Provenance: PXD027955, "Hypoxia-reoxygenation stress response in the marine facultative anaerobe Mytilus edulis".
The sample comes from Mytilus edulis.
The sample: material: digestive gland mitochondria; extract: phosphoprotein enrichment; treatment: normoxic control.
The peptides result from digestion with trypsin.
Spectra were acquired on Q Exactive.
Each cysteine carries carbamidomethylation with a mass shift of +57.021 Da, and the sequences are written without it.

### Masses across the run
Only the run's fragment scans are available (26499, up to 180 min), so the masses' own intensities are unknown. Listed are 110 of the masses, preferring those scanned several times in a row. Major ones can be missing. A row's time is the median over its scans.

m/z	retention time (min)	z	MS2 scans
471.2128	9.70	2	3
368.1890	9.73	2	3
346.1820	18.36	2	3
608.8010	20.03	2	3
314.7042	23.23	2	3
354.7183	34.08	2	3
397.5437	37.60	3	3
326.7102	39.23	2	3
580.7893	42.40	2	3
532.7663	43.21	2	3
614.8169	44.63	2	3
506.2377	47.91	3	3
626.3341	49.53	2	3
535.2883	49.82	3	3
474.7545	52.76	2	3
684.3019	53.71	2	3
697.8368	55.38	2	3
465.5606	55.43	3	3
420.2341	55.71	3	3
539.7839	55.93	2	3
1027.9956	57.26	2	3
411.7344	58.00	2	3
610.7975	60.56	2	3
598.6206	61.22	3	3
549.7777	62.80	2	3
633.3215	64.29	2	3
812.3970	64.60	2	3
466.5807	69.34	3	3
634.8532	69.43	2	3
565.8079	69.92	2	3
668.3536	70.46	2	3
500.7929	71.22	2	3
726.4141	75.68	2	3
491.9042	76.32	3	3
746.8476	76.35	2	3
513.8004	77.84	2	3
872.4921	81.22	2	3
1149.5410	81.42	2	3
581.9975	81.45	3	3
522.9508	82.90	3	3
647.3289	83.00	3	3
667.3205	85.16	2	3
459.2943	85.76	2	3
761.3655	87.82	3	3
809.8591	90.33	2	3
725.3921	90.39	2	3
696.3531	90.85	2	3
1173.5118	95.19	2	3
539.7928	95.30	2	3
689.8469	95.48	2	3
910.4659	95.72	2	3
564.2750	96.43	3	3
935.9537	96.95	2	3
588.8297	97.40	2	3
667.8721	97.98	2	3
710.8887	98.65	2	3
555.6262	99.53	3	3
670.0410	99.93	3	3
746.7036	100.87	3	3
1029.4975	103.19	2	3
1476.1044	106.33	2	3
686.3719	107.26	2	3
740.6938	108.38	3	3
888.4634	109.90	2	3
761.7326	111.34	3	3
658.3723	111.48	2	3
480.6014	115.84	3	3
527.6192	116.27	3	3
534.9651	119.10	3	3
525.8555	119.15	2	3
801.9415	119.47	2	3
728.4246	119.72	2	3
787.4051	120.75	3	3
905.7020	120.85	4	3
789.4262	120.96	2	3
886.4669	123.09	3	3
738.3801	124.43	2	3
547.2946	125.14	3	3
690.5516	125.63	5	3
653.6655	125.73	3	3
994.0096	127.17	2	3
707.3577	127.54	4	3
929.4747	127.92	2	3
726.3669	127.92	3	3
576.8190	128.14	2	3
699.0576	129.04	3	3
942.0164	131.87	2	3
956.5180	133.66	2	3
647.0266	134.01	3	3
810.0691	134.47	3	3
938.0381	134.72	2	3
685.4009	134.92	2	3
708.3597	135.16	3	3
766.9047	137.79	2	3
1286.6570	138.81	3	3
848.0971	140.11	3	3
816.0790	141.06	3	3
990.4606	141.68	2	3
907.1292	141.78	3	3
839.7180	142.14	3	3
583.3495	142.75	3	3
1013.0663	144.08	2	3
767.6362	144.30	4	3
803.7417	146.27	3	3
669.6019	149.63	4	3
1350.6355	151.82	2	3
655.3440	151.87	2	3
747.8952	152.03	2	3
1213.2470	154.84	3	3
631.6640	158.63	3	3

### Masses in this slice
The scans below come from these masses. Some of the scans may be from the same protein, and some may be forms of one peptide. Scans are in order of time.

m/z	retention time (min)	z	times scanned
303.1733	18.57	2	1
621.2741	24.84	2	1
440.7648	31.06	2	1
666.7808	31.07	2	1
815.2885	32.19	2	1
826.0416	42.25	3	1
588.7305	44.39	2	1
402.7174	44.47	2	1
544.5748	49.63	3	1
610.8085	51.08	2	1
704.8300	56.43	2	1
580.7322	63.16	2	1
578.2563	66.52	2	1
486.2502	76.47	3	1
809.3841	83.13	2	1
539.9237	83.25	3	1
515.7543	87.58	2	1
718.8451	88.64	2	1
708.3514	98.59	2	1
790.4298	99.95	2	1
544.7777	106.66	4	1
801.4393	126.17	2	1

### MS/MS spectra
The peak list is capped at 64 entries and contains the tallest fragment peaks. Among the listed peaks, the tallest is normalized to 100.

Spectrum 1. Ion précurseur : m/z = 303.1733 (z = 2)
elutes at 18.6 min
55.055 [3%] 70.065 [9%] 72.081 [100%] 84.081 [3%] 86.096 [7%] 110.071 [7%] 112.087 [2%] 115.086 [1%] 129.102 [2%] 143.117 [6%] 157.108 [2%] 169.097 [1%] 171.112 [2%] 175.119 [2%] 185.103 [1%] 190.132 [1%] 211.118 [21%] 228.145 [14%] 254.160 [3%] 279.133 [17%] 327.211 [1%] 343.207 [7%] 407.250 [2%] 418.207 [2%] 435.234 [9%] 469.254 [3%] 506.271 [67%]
Annotated peaks: none made
Peptide: no confident match

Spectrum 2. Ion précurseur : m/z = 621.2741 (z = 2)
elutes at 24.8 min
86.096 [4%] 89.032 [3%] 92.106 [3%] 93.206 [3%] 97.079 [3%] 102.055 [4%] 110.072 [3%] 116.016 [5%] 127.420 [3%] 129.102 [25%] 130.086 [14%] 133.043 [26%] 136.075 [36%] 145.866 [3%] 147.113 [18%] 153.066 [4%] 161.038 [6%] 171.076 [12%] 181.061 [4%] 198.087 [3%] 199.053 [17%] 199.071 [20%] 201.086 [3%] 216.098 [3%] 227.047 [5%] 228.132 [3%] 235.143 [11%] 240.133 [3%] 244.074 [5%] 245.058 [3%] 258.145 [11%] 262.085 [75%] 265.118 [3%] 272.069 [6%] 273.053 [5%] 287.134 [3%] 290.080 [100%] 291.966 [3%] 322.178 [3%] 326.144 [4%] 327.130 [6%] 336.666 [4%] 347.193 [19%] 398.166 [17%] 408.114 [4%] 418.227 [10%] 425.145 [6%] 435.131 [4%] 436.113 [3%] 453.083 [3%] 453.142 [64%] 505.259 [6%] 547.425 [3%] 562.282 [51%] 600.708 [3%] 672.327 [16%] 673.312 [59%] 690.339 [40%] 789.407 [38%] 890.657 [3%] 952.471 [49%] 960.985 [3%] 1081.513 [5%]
Annotated peaks: y1 = 147.113, y3 = 347.193, y4 = 418.227, y5 = 505.259, y6 = 562.282, y7 = 690.339, y8 = 789.407, y9 = 952.471, y10 = 1081.513, b2 = 290.080, b3 = 453.142, y1-18 = 129.102, y1-17 = 130.086, y2-18 = 258.145, y7-18 = 672.327, y7-17 = 673.312, y7-18^2 = 336.666, b2-18 = 272.069, b3-18 = 435.131, a1 = 133.043, a2 = 262.085, a3 = 425.145, int GSA-18 = 198.087, int AE = 201.086, int GSA = 216.098, int VQ = 228.132, int GSAA = 287.134, E immonium = 102.055, Y immonium = 136.075
Peptide: CEYVQGSAAEK, firm

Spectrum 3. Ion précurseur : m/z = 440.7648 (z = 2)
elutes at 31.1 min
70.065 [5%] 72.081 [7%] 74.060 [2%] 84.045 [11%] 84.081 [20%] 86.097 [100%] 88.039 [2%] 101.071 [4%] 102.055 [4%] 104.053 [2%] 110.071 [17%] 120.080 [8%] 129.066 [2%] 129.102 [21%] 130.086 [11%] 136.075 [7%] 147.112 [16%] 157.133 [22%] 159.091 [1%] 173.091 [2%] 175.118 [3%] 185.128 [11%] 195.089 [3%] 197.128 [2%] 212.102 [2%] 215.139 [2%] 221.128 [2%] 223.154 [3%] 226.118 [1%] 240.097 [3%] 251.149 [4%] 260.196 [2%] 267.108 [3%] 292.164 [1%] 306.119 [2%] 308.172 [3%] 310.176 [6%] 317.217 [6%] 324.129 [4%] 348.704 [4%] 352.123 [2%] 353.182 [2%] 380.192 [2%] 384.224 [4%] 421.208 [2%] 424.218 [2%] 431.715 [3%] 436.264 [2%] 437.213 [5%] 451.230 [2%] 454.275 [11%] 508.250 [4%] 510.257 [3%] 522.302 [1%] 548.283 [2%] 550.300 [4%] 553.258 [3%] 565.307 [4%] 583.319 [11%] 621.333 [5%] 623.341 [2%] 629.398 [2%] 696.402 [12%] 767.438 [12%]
Annotated peaks: y1 = 147.112, y2 = 260.196, y3 = 317.217, y4 = 454.275, y5 = 583.319, y5^2 = 292.164, y6 = 696.402, y6^2 = 348.704, y7 = 767.438, y7^2 = 384.224, b2 = 185.128, b6 = 621.333, y1-18 = 129.102, y1-17 = 130.086, y4-18 = 436.264, y5-18 = 565.307, a2 = 157.133, int HG = 195.089, int EH = 267.108, int EHG-18 = 306.119, int HGI = 308.172, int EHG = 324.129, int IEH = 380.192, int IEHG = 437.213, int AIEH = 451.230, E-18 immonium = 84.045, K-17 immonium = 84.081, L/I immonium = 86.097, E immonium = 102.055, H immonium = 110.071
Peptide: LAIEHGIK, firm

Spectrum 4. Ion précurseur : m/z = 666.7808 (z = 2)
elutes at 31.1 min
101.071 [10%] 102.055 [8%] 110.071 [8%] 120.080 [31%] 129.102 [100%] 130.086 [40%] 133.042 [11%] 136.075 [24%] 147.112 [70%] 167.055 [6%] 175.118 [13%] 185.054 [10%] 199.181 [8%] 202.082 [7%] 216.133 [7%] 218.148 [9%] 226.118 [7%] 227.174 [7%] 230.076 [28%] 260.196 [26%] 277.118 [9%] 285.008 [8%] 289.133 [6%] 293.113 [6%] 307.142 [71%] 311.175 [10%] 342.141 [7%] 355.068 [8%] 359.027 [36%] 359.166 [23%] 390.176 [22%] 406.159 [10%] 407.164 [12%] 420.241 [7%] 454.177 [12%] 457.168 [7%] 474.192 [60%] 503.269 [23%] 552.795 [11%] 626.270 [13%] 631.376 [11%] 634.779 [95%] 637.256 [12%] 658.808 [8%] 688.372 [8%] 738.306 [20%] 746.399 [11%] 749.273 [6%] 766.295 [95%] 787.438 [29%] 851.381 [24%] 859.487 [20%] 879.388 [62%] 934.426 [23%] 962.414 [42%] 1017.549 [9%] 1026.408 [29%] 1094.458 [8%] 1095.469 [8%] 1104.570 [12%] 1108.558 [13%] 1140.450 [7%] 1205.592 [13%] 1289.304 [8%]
Annotated peaks: y1 = 147.112, y2 = 307.142, y3 = 454.177, b3 = 359.166, b4 = 474.192, b5 = 637.256, b6 = 766.295, b7 = 879.388, b8 = 1026.408, y1-18 = 129.102, y1-17 = 130.086, y2-18 = 289.133, b3-17 = 342.141, b4-17 = 457.168, b6-17 = 749.273, b8-64 = 962.414, a6 = 738.306, a7 = 851.381, prec-64^2 = 634.779, E immonium = 102.055, C(cam) immonium = 133.042, Y immonium = 136.075
Peptide: RSDDYELM[+15.9949]CK, firm

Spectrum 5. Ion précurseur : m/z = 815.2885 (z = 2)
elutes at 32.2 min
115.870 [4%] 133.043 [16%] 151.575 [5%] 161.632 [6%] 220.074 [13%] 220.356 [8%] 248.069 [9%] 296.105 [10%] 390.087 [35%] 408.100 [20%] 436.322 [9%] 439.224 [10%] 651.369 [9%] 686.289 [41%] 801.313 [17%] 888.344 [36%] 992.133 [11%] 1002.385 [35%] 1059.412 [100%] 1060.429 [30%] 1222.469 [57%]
Annotated peaks: y3 = 439.224, y5 = 686.289, y6 = 801.313, y7 = 888.344, y8 = 1002.385, y9 = 1059.412, y10 = 1222.469, b2 = 248.069, b3 = 408.100, b3-18 = 390.087, a1 = 133.043, a2 = 220.074
Peptide: CSCYGNSDSCTYR, firm

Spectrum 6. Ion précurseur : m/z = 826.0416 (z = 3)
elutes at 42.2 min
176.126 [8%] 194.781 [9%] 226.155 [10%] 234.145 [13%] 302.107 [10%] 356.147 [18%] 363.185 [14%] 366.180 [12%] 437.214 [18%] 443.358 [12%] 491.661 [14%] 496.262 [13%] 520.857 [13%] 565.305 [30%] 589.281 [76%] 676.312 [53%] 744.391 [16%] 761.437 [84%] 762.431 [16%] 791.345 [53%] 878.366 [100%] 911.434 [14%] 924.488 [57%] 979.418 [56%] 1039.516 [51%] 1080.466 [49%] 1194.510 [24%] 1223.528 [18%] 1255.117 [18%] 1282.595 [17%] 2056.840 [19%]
Annotated peaks: y2 = 234.145, y3 = 363.185, y5 = 589.281, y6 = 676.312, y7 = 791.345, y8 = 878.366, y9 = 979.418, y10 = 1080.466, y11 = 1194.510, b2 = 226.155, b6 = 565.305, b8 = 761.437, b9 = 924.488, b10 = 1039.516, b12 = 1282.595, b8-17 = 744.391, int PEE = 356.147, int PPGNA = 437.214
Peptide: KPPGNAPVYDQDNTTSDSPEESK, firm

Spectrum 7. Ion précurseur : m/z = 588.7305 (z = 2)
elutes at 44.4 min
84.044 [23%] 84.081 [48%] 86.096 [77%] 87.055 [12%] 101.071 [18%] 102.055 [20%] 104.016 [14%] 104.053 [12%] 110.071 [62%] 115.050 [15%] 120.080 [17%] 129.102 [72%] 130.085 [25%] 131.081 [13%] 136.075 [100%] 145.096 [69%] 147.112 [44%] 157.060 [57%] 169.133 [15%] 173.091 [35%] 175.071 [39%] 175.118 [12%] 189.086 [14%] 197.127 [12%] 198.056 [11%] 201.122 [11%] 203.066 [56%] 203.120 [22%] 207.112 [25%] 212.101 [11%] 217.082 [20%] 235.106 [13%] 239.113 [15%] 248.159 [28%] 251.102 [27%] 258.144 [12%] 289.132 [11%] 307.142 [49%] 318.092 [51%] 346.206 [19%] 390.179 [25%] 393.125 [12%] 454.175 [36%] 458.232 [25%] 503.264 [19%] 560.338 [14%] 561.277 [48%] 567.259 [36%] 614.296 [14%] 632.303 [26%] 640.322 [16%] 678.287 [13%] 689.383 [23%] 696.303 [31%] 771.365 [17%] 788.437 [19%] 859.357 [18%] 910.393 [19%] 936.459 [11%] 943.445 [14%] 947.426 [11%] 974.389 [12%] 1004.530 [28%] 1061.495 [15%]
Compared with scan 4, the neutral mass is about 156.10 Da lighter. Recurring here: scan 4's y1, y2 and y3. Shifted by that mass: scan 4's b3 to 203.066 (b2 here), b4 to 318.092 (b3 here).
Annotated peaks: y1 = 147.112, y2 = 307.142, y3 = 454.175, y4 = 567.259, y5 = 696.303, y6 = 859.357, y7 = 974.389, b2 = 203.066, b3 = 318.092, y1-18 = 129.102, y1-17 = 130.085, y2-18 = 289.132, y3-64 = 390.179, y4-64 = 503.264, y5-64 = 632.303, y5-18 = 678.287, y7-64 = 910.393, a2 = 175.071, E-18 immonium = 84.044, K-17 immonium = 84.081, L/I immonium = 86.096, E immonium = 102.055, M immonium = 104.053, Y immonium = 136.075
Peptide: SDDYELM[+15.9949]CK, firm

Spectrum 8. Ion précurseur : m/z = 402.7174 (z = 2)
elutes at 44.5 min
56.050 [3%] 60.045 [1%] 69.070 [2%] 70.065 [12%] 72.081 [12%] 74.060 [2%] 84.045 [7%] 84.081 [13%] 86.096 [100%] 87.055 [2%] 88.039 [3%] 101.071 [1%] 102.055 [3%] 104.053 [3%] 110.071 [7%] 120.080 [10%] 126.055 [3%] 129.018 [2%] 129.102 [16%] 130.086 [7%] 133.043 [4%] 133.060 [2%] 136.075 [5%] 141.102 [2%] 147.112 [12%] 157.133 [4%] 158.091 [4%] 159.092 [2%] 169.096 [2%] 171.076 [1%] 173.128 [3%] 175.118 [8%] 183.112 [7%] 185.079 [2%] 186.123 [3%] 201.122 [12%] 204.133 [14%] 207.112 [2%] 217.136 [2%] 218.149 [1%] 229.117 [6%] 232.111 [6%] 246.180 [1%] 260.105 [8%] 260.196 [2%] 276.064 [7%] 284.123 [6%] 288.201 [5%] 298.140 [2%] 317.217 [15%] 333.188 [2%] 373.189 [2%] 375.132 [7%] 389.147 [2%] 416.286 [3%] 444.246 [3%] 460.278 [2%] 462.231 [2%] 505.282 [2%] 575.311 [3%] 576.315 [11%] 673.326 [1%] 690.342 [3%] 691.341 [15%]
Annotated peaks: y1 = 147.112, y2 = 204.133, y3 = 317.217, y4 = 416.286, y5 = 576.315, y6 = 691.341, b2 = 229.117, b3 = 389.147, y1-18 = 129.102, y1-17 = 130.086, y2-18 = 186.123, y6-18 = 673.326, a2 = 201.122, int CV-28 = 232.111, int CV = 260.105, int DC = 276.064, int CVL = 373.189, int DCV = 375.132, V immonium = 72.081, K-17 immonium = 84.081, L/I immonium = 86.096, D immonium = 88.039, C(cam) immonium = 133.043
Peptide: LDCVLGK, firm

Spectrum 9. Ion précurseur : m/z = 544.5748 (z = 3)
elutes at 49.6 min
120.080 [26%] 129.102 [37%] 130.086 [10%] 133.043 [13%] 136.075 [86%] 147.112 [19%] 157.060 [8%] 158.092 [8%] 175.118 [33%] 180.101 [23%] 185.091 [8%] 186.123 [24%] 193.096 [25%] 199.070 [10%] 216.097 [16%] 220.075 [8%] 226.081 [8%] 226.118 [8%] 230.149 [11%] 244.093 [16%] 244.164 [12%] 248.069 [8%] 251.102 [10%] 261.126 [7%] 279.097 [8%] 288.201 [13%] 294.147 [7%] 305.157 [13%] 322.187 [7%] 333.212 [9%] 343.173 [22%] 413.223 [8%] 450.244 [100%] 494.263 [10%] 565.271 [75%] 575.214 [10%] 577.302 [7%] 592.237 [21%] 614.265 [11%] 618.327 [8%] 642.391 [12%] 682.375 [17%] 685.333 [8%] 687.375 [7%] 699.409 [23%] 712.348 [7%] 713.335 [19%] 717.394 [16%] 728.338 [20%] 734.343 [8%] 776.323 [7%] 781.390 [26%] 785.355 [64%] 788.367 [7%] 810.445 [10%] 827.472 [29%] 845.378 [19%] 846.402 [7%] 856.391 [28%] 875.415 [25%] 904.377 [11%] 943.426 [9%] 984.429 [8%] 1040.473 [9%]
Annotated peaks: y1 = 175.118, y2 = 322.187, y4 = 450.244, y5 = 565.271, y6 = 728.338, y7 = 785.355, y8 = 856.391, y9 = 943.426, y10 = 1040.473, b2 = 248.069, b5 = 592.237, b7 = 776.323, b9 = 904.377, y1-17 = 158.092, y2-17 = 305.157, b5-17 = 575.214, a1 = 133.043, a2 = 220.075, int PS = 185.091, int SAG = 216.097, int TK = 230.149, int DGA = 244.093, int YD-28 = 251.102, int YD = 279.097, F immonium = 120.080, Y immonium = 136.075
Peptide: CSTKDPSAGYDGAFR, firm

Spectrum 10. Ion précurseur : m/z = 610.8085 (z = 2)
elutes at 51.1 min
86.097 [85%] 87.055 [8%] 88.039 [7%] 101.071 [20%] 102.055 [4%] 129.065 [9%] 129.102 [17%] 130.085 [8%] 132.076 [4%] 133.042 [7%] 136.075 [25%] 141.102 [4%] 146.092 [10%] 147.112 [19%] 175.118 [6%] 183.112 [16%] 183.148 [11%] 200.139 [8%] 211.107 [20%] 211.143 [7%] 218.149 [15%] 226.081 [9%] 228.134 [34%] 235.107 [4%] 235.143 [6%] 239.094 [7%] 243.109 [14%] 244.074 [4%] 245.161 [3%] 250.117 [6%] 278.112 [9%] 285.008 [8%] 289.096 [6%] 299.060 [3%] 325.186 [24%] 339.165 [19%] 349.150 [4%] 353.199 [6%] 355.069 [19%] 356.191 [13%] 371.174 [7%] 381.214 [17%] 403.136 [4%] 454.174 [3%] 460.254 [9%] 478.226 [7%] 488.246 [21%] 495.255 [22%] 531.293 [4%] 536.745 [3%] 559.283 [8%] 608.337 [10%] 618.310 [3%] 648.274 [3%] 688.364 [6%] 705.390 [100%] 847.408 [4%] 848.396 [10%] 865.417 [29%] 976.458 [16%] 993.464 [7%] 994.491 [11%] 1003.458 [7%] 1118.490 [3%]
Annotated peaks: y1 = 147.112, y2 = 218.149, y3 = 381.214, y4 = 495.255, y5 = 608.337, y6 = 705.390, y6^2 = 353.199, y7 = 865.417, b2 = 228.134, b3 = 356.191, b8 = 1003.458, y1-18 = 129.102, y1-17 = 130.085, y4-17 = 478.226, y6-17 = 688.364, y7-17 = 848.396, y8-17 = 976.458, b2-17 = 211.107, b3-17 = 339.165, a2 = 200.139, int PL-28 = 183.148, int PL = 211.143, int YA = 235.107, int NQ = 243.109, int NY-28 = 250.117, int NY = 278.112, int QC = 289.096, int PLN = 325.186, int NYA = 349.150, int CPL = 371.174, int NQC = 403.136, int PLNY = 488.246, int PLNYA = 559.283, L/I immonium = 86.097, N immonium = 87.055, Q immonium = 101.071, C(cam) immonium = 133.042, Y immonium = 136.075
Peptide: LNQCPLNYAK, firm

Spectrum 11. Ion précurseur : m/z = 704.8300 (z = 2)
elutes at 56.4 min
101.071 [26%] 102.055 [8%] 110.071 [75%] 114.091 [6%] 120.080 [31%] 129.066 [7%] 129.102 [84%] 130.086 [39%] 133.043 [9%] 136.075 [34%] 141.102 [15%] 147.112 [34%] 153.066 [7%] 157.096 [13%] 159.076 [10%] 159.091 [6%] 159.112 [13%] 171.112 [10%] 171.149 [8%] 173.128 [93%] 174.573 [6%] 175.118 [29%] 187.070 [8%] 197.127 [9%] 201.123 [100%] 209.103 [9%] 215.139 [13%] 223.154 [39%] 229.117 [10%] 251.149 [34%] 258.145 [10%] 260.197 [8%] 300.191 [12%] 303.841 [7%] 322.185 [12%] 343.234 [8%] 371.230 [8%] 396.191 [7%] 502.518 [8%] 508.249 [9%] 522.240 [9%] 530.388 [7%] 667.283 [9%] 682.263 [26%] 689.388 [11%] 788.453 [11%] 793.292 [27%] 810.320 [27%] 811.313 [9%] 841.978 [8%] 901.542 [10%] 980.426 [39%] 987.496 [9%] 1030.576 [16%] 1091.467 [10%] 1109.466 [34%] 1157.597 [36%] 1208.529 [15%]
Annotated peaks: y1 = 147.112, y5 = 682.263, y6 = 810.320, y8 = 980.426, y9 = 1109.466, y10 = 1208.529, b2 = 201.123, b3 = 300.191, y1-18 = 129.102, y1-17 = 130.086, y6-17 = 793.292, y9-18 = 1091.467, a2 = 173.128, Q immonium = 101.071, E immonium = 102.055, C(cam) immonium = 133.043
Peptide: SLVEGIQCNTCK, firm

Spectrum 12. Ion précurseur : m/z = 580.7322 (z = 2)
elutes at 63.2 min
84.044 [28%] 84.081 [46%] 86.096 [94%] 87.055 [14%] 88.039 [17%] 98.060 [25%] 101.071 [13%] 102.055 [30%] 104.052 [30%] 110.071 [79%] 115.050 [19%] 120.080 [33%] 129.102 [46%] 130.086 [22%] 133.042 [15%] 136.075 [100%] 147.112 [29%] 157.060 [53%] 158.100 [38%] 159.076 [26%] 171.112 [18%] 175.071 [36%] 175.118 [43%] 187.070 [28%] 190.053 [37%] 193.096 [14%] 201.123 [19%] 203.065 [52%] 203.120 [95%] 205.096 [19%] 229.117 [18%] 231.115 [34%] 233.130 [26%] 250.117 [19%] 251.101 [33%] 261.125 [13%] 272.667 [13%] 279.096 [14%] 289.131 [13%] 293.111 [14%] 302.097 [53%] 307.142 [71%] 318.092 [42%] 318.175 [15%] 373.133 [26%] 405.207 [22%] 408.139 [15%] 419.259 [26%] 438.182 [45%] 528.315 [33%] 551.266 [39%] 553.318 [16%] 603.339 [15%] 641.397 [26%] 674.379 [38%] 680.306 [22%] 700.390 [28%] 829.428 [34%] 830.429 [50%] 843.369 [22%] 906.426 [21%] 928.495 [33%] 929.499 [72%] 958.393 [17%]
Compared with scan 7, this peptide measures about 16.00 Da lighter. The peaks in common include scan 7's b2, b3, y1 and y2. Shifted by that mass: that scan's y3 to 438.182, y4 to 551.266, y5 to 680.306, y6 to 843.369, y7 to 958.393.
Annotated peaks: y1 = 147.112, y2 = 307.142, y3 = 438.182, y4 = 551.266, y5 = 680.306, y6 = 843.369, y7 = 958.393, b2 = 203.065, b3 = 318.092, y1-18 = 129.102, y1-17 = 130.086, y2-18 = 289.131, a2 = 175.071, int DYE = 408.139, E-18 immonium = 84.044, K-17 immonium = 84.081, L/I immonium = 86.096, D immonium = 88.039, E immonium = 102.055, M immonium = 104.052, C(cam) immonium = 133.042, Y immonium = 136.075
Peptide: SDDYELMCK, firm
Apparently also in the isolation window: MVVEFQHLR, 2+, precursor 579.81. Ions: y1 = 175.118, b2 = 231.115, y4 = 553.318, y5 = 700.390, y6 = 829.428, y7 = 928.495

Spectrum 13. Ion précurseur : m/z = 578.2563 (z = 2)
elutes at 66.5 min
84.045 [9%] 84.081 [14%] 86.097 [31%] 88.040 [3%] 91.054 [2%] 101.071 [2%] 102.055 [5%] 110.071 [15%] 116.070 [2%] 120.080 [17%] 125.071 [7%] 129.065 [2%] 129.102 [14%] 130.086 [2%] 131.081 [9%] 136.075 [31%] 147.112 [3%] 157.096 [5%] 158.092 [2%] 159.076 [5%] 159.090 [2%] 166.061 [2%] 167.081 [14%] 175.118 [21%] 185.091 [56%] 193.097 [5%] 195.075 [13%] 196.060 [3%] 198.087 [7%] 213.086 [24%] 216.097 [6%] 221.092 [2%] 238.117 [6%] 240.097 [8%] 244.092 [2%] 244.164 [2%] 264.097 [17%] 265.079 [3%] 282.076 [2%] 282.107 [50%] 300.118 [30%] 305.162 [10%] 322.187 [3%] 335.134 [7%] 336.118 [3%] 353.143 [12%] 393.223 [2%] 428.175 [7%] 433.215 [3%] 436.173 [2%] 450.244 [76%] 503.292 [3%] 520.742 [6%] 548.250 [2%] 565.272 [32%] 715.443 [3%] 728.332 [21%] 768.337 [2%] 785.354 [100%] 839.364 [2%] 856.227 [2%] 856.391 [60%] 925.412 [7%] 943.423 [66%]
Compared with scan 9, this peptide measures about 476.20 Da lighter. Shared peaks include scan 9's y1, y2, y4, y5, y6, y7, y8 and y9. Moved by the same mass: scan 9's b7 to 300.118 (b3 here), b9 to 428.175 (b5 here).
Annotated peaks: y1 = 175.118, y2 = 322.187, y3 = 393.223, y4 = 450.244, y5 = 565.272, y6 = 728.332, y7 = 785.354, y8 = 856.391, y9 = 943.423, y10^2 = 520.742, b2 = 213.086, b3 = 300.118, b5 = 428.175, y1-17 = 158.092, y2-17 = 305.162, y4-17 = 433.215, y8-17 = 839.364, y9-18 = 925.412, b2-18 = 195.075, b3-18 = 282.107, b4-18 = 353.143, a1 = 88.040, a2 = 185.091, int AG-28 = 101.071, int AG = 129.065, int SA-28 = 131.081, int SA = 159.076, int GY-28 = 193.097, int SAG-18 = 198.087, int SAG = 216.097, int GY = 221.092, int DGA = 244.092, int GYD = 336.118, F immonium = 120.080, Y immonium = 136.075
Peptide: DPSAGYDGAFR, firm

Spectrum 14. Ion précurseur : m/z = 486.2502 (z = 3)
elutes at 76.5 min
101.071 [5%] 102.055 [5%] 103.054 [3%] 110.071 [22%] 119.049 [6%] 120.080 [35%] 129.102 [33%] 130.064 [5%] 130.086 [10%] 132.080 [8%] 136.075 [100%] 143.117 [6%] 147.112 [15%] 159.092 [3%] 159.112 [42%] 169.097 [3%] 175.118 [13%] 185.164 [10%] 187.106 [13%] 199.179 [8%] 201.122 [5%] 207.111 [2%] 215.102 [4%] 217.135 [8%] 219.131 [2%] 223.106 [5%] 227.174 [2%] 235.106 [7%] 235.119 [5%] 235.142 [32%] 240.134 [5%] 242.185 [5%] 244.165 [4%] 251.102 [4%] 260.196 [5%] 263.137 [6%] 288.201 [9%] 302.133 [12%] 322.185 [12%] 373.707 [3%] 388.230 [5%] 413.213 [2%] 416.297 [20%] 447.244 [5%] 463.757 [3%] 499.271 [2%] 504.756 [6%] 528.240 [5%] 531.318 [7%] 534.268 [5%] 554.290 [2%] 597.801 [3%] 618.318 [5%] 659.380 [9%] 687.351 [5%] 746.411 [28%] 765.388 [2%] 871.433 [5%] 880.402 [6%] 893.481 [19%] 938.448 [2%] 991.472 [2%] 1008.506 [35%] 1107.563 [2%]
Annotated peaks: y1 = 147.112, y3 = 416.297, y4 = 531.318, y5 = 659.380, y6 = 746.411, y6^2 = 373.707, y7 = 893.481, y7^2 = 447.244, y8 = 1008.506, y8^2 = 504.756, y9 = 1107.563, y9^2 = 554.290, y10^2 = 597.801, b2 = 263.137, y1-18 = 129.102, y1-17 = 130.086, y8-17 = 991.472, a2 = 235.142, int SV-28 = 159.112, int SV-18 = 169.097, int SV = 187.106, int FS-28 = 207.111, int VD = 215.102, int YS-28 = 223.106, int FS = 235.106, int YS = 251.102, int SVD = 302.133, Q immonium = 101.071, F immonium = 120.080, Y immonium = 136.075
Peptide: VYSVDFSQDLRK, firm

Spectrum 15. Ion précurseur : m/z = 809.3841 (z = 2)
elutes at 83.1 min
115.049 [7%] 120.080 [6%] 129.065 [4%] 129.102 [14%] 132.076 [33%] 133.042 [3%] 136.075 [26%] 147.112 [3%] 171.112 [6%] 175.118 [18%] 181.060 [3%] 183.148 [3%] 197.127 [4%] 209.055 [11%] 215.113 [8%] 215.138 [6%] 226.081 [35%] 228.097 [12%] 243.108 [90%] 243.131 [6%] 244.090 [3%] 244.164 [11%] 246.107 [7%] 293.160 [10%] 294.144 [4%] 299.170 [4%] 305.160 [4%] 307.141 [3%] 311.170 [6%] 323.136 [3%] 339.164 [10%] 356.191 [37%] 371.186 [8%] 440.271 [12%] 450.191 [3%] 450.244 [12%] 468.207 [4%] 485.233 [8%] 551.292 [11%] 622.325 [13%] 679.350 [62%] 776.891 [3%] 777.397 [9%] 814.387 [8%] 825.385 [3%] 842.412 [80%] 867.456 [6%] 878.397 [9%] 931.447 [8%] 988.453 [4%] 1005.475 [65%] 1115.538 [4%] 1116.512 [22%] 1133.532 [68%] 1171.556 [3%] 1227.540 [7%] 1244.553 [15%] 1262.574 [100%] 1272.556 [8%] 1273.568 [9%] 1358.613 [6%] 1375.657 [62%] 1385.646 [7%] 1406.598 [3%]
Annotated peaks: y1 = 175.118, y4 = 450.244, y5 = 551.292, y6 = 622.325, y7 = 679.350, y8 = 842.412, y9 = 1005.475, y10 = 1133.532, y11 = 1262.574, y12 = 1375.657, b2 = 243.108, b3 = 356.191, b4 = 485.233, y2-17 = 305.160, y8-17 = 825.385, y9-17 = 988.453, y10-17 = 1116.512, y11-18 = 1244.553, b2-17 = 226.081, b3-17 = 339.164, b4-17 = 468.207, a2 = 215.113, int GA = 129.065, int IE-28 = 215.138, int IE = 243.131, F immonium = 120.080, Y immonium = 136.075
Peptide: NQIEQYYGATGAFR, firm

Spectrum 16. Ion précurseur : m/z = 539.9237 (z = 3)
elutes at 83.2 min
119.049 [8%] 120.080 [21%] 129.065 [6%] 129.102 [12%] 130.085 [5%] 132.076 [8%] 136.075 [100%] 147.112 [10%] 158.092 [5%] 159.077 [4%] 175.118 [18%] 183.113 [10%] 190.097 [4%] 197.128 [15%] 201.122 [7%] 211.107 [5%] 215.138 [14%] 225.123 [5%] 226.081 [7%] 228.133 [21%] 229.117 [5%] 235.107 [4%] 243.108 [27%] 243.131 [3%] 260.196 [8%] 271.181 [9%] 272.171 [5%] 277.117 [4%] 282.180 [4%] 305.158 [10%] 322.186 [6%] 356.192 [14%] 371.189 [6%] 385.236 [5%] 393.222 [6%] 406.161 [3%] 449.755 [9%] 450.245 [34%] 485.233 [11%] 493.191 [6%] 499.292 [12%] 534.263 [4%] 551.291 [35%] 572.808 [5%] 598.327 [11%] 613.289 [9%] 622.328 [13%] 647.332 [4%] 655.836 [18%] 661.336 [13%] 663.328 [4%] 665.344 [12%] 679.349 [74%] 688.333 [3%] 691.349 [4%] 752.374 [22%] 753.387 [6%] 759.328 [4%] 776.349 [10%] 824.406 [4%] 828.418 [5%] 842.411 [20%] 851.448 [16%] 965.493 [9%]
The same neutral mass as scan 15, at another charge and at about the same time. Shared peaks include scan 15's b3, b4, y1, y4, y5, y6, y7 and y8.
Annotated peaks: y1 = 175.118, y2 = 322.186, y3 = 393.222, y4 = 450.245, y5 = 551.291, y6 = 622.328, y7 = 679.349, y8 = 842.411, y12^2 = 688.333, b2 = 243.108, b3 = 356.192, b4 = 485.233, b5 = 613.289, b6 = 776.349, y1-17 = 158.092, y2-17 = 305.158, y5-17 = 534.263, y7-18 = 661.336, y8-18 = 824.406, b2-17 = 226.081, b6-17 = 759.328, int GA = 129.065, int TG = 159.077, int IE-28 = 215.138, int IE-18 = 225.123, int IE = 243.131, int QIE = 371.189, F immonium = 120.080, Y immonium = 136.075
Peptide: NQIEQYYGATGAFR, good

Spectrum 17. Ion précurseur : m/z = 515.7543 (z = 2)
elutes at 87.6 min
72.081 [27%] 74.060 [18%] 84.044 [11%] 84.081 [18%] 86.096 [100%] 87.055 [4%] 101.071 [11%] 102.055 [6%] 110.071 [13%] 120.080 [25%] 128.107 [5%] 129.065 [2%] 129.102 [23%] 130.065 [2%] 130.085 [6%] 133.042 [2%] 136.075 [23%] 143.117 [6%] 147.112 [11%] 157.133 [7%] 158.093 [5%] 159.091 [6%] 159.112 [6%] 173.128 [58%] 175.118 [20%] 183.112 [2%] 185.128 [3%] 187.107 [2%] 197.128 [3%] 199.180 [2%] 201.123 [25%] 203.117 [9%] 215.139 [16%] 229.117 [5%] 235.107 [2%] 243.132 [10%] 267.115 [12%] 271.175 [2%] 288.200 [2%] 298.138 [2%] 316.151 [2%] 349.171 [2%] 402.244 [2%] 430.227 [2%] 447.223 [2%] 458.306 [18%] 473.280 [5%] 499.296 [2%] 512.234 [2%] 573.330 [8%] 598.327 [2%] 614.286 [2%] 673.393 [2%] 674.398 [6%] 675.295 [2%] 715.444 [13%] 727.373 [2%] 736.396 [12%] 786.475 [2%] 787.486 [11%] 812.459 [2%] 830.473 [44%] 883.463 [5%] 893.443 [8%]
Annotated peaks: y1 = 175.118, y2 = 288.200, y4 = 458.306, y5 = 573.330, y6 = 736.396, y7 = 883.463, y1-17 = 158.093, y2-17 = 271.175, a2 = 267.115, L/I immonium = 86.096, F immonium = 120.080, Y immonium = 136.075
Peptide: M[+15.9949]FYDLGIR, firm
Apparently also in the isolation window: TVDSLLNLR, 2+, precursor 515.80. Ions: b2 = 201.123, b3 = 316.151, y3 = 402.244, y6 = 715.444, y7 = 830.473

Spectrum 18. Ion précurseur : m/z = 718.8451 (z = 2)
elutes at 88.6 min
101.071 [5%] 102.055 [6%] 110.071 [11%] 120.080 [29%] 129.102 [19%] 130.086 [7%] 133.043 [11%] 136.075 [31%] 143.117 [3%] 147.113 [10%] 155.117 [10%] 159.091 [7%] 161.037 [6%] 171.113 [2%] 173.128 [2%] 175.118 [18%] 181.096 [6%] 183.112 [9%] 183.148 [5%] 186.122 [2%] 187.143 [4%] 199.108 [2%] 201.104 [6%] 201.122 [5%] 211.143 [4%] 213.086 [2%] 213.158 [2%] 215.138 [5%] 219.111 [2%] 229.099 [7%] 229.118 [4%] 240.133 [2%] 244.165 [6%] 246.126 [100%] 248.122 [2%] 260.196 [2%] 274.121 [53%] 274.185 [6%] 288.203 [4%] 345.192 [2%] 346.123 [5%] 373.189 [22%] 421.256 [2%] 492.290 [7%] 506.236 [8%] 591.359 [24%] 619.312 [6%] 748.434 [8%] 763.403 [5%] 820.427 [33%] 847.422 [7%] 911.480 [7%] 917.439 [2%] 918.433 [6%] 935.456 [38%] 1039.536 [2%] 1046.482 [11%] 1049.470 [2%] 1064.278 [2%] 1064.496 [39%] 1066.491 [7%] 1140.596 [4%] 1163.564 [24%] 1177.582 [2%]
Annotated peaks: y1 = 175.118, y2 = 274.185, y3 = 421.256, y4 = 492.290, y5 = 591.359, y7 = 763.403, y8 = 820.427, y9 = 935.456, y10 = 1064.496, y11 = 1163.564, b2 = 274.121, b3 = 373.189, y9-18 = 917.439, y9-17 = 918.433, y10-18 = 1046.482, a1 = 133.043, a2 = 246.126, a3 = 345.192, int VA-28 = 143.117, int VA = 171.113, int VE-28 = 201.122, int LV = 213.158, int AF = 219.111, int VE = 229.118, E immonium = 102.055, F immonium = 120.080
Peptide: CLVEN[+0.9840]GGDVAFVR, firm

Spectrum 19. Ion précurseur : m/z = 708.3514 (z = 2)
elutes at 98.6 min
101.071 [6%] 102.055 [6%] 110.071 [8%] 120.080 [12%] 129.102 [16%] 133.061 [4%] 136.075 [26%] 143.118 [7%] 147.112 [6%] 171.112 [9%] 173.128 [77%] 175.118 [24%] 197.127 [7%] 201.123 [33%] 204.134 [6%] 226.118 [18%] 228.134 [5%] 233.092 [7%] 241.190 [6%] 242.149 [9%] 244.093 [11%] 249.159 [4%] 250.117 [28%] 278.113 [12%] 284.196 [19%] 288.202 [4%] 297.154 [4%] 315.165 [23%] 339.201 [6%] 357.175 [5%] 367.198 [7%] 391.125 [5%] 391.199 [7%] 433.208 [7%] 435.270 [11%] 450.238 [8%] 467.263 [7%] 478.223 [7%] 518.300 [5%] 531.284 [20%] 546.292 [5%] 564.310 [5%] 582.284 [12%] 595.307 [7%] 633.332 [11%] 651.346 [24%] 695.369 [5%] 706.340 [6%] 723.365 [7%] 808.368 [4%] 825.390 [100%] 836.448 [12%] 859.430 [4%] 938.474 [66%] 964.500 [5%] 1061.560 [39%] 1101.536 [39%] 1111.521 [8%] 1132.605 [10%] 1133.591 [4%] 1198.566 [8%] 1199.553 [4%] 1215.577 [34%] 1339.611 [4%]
Annotated peaks: none made
Peptide: not identified
Seems to contain ions of: LGIAPQIQDLYGK, 2+, precursor 708.40. Ions: y1 = 147.112, b2 = 171.112, y2 = 204.134, b3 = 284.196, y3 = 367.198, y5 = 595.307, y6 = 723.365, y7 = 836.448, y9 = 1061.560, y10 = 1132.605

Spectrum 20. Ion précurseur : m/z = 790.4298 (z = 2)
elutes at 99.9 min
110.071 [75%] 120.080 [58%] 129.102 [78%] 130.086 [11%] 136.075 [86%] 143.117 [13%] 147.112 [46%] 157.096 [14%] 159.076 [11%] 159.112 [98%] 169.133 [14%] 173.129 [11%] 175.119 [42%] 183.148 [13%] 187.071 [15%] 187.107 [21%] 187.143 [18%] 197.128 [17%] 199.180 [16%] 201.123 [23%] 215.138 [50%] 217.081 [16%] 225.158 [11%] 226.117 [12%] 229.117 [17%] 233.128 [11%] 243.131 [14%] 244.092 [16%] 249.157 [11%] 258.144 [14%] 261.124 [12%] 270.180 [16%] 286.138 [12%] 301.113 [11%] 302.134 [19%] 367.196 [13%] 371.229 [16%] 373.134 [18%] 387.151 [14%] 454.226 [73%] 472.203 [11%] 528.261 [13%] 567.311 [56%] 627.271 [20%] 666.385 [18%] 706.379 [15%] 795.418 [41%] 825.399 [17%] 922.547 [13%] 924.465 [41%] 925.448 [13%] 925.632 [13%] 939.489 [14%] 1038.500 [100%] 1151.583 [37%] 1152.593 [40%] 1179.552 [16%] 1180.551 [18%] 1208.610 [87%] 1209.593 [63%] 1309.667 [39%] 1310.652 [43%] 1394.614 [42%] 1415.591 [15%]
Annotated peaks: y1 = 147.112, y3 = 367.196, y4 = 454.226, y5 = 567.311, y6 = 666.385, y7 = 795.418, y8 = 924.465, y9 = 1038.500, y10 = 1151.583, y11 = 1208.610, y12 = 1309.667, b2 = 157.096, b3 = 270.180, b4 = 371.229, y1-17 = 130.086, a2 = 129.102, int TG = 159.076, int LS-28 = 173.129, int LT-28 = 187.143, int LT-18 = 197.128, int LS = 201.123, int LT = 215.138, int EV = 229.117, int NE = 244.092, int LSG = 258.144, int NEE = 373.134, int NEEV = 472.203, Y immonium = 136.075, y10 isotope = 1152.593
Peptide: GVLTGINEEVLSGYK isolated at M+1, good

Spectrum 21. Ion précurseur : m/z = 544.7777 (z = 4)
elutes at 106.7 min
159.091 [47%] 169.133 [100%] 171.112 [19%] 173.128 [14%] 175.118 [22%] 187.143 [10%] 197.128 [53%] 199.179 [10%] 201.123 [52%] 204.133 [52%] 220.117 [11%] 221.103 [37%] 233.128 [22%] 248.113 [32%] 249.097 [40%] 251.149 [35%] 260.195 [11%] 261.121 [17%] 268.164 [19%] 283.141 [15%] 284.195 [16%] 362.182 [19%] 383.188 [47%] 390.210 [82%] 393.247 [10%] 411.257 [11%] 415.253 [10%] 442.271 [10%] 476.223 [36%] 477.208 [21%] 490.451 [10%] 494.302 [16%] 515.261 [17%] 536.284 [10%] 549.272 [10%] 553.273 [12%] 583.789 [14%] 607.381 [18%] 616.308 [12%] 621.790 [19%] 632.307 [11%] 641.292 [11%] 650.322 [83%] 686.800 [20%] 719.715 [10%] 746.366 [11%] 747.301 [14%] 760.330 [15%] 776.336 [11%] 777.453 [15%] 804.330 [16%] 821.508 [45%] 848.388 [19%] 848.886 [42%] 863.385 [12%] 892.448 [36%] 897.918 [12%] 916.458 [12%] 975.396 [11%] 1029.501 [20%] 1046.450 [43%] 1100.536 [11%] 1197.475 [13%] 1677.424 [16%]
Annotated peaks: none made
Peptide: no confident match

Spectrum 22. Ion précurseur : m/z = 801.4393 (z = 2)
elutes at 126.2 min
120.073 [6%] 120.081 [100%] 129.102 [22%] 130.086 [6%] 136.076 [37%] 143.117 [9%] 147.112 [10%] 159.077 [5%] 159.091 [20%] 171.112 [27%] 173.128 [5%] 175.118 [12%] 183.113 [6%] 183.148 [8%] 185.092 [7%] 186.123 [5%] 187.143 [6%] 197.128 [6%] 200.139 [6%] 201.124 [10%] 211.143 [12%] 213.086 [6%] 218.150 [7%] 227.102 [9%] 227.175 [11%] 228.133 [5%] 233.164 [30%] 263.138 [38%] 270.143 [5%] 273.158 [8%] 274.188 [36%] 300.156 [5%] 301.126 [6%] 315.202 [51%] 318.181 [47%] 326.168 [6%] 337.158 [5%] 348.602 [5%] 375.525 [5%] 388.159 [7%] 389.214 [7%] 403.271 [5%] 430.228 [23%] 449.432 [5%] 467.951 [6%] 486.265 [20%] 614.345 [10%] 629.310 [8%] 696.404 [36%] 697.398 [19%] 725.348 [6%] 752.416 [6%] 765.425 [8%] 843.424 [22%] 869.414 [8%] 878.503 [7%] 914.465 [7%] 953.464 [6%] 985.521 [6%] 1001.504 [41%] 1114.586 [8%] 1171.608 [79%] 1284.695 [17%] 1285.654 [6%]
Annotated peaks: y1 = 147.112, y2 = 218.150, y3 = 315.202, y4 = 430.228, y6 = 614.345, y8 = 914.465, y9 = 1001.504, y10 = 1114.586, y11 = 1171.608, y12 = 1284.695, b2 = 171.112, b3 = 318.181, y1-18 = 129.102, y1-17 = 130.086, y2-18 = 200.139, y2-17 = 201.124, a2 = 143.117, int DP-28 = 185.092, int DP = 213.086, int ALD = 300.156, int LDP = 326.168, int SNW = 388.159, F immonium = 120.081, W immonium = 159.091
Peptide: VAFIGISNWALDPAK, firm

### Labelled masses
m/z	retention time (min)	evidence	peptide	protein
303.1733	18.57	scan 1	unassigned	-
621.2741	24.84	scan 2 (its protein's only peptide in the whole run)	CEYVQGSAAEK	TTI1 (A0A8S3TGY0) (rests on one peptide)
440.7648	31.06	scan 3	LAIEHGIK	RAB8A (A0A8S3Q4M6)
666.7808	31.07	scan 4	RSDDYELM[+15.9949]CK	MFI2 (A0A8S3SAT8)
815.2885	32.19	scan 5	CSCYGNSDSCTYR	USH2A (A0A8S3U5W1)
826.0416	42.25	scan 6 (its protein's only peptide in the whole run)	KPPGNAPVYDQDNTTSDSPEESK	MARVEL domain-containing protein (A0A8S3SYL1) (rests on one peptide)
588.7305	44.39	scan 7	SDDYELM[+15.9949]CK	MFI2 (A0A8S3SAT8)
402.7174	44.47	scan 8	LDCVLGK	MFI2 (A0A8S3SAT8)
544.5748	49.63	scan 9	CSTKDPSAGYDGAFR	MFI2 (A0A8S3SAT8)
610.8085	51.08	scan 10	LNQCPLNYAK	MFI2 (A0A8S3SAT8)
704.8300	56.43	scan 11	SLVEGIQCNTCK	USH2A (A0A8S3U5W1)
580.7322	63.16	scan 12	SDDYELMCK	MFI2 (A0A8S3SAT8)
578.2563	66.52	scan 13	DPSAGYDGAFR	MFI2 (A0A8S3SAT8)
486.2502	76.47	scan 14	VYSVDFSQDLRK	Dipeptidase (A0A8S3Q5G6)
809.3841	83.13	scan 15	NQIEQYYGATGAFR	MFI2 (A0A8S3SAT8)
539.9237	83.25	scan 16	NQIEQYYGATGAFR	MFI2 (A0A8S3SAT8)
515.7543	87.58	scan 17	M[+15.9949]FYDLGIR	Dipeptidase (A0A8S3Q5G6)
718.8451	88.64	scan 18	CLVEN[+0.9840]GGDVAFVR	MFI2 (A0A8S3SAT8)
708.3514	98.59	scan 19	unassigned	-
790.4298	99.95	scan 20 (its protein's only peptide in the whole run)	GVLTGINEEVLSGYK isolated at M+1	Contactin (A0A8S3RBN8) (rests on one peptide)
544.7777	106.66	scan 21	unassigned	-
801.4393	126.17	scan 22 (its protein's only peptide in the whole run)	VAFIGISNWALDPAK	RNF213 (A0A8S3S8C1) (rests on one peptide)

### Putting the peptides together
- Scans 4, 7, 8, 9, 10, 12, 13, 15, 16 and 18: 8 peptides of MFI2 (MEDL_31881, A0A8S3SAT8). These scans cover residues 126-140, 281-290, 318-324, 471-497 and 518-527 of its 627 residues.
- Scans 5 and 11: 2 peptides of USH2A (MEDL_51165, A0A8S3U5W1). These scans cover residues 268-280 and 446-457 of its 692 residues.
- Scans 14 and 17: 2 peptides of Dipeptidase (MEDL_5923, A0A8S3Q5G6). These scans cover residues 112-123 and 224-231 of its 379 residues.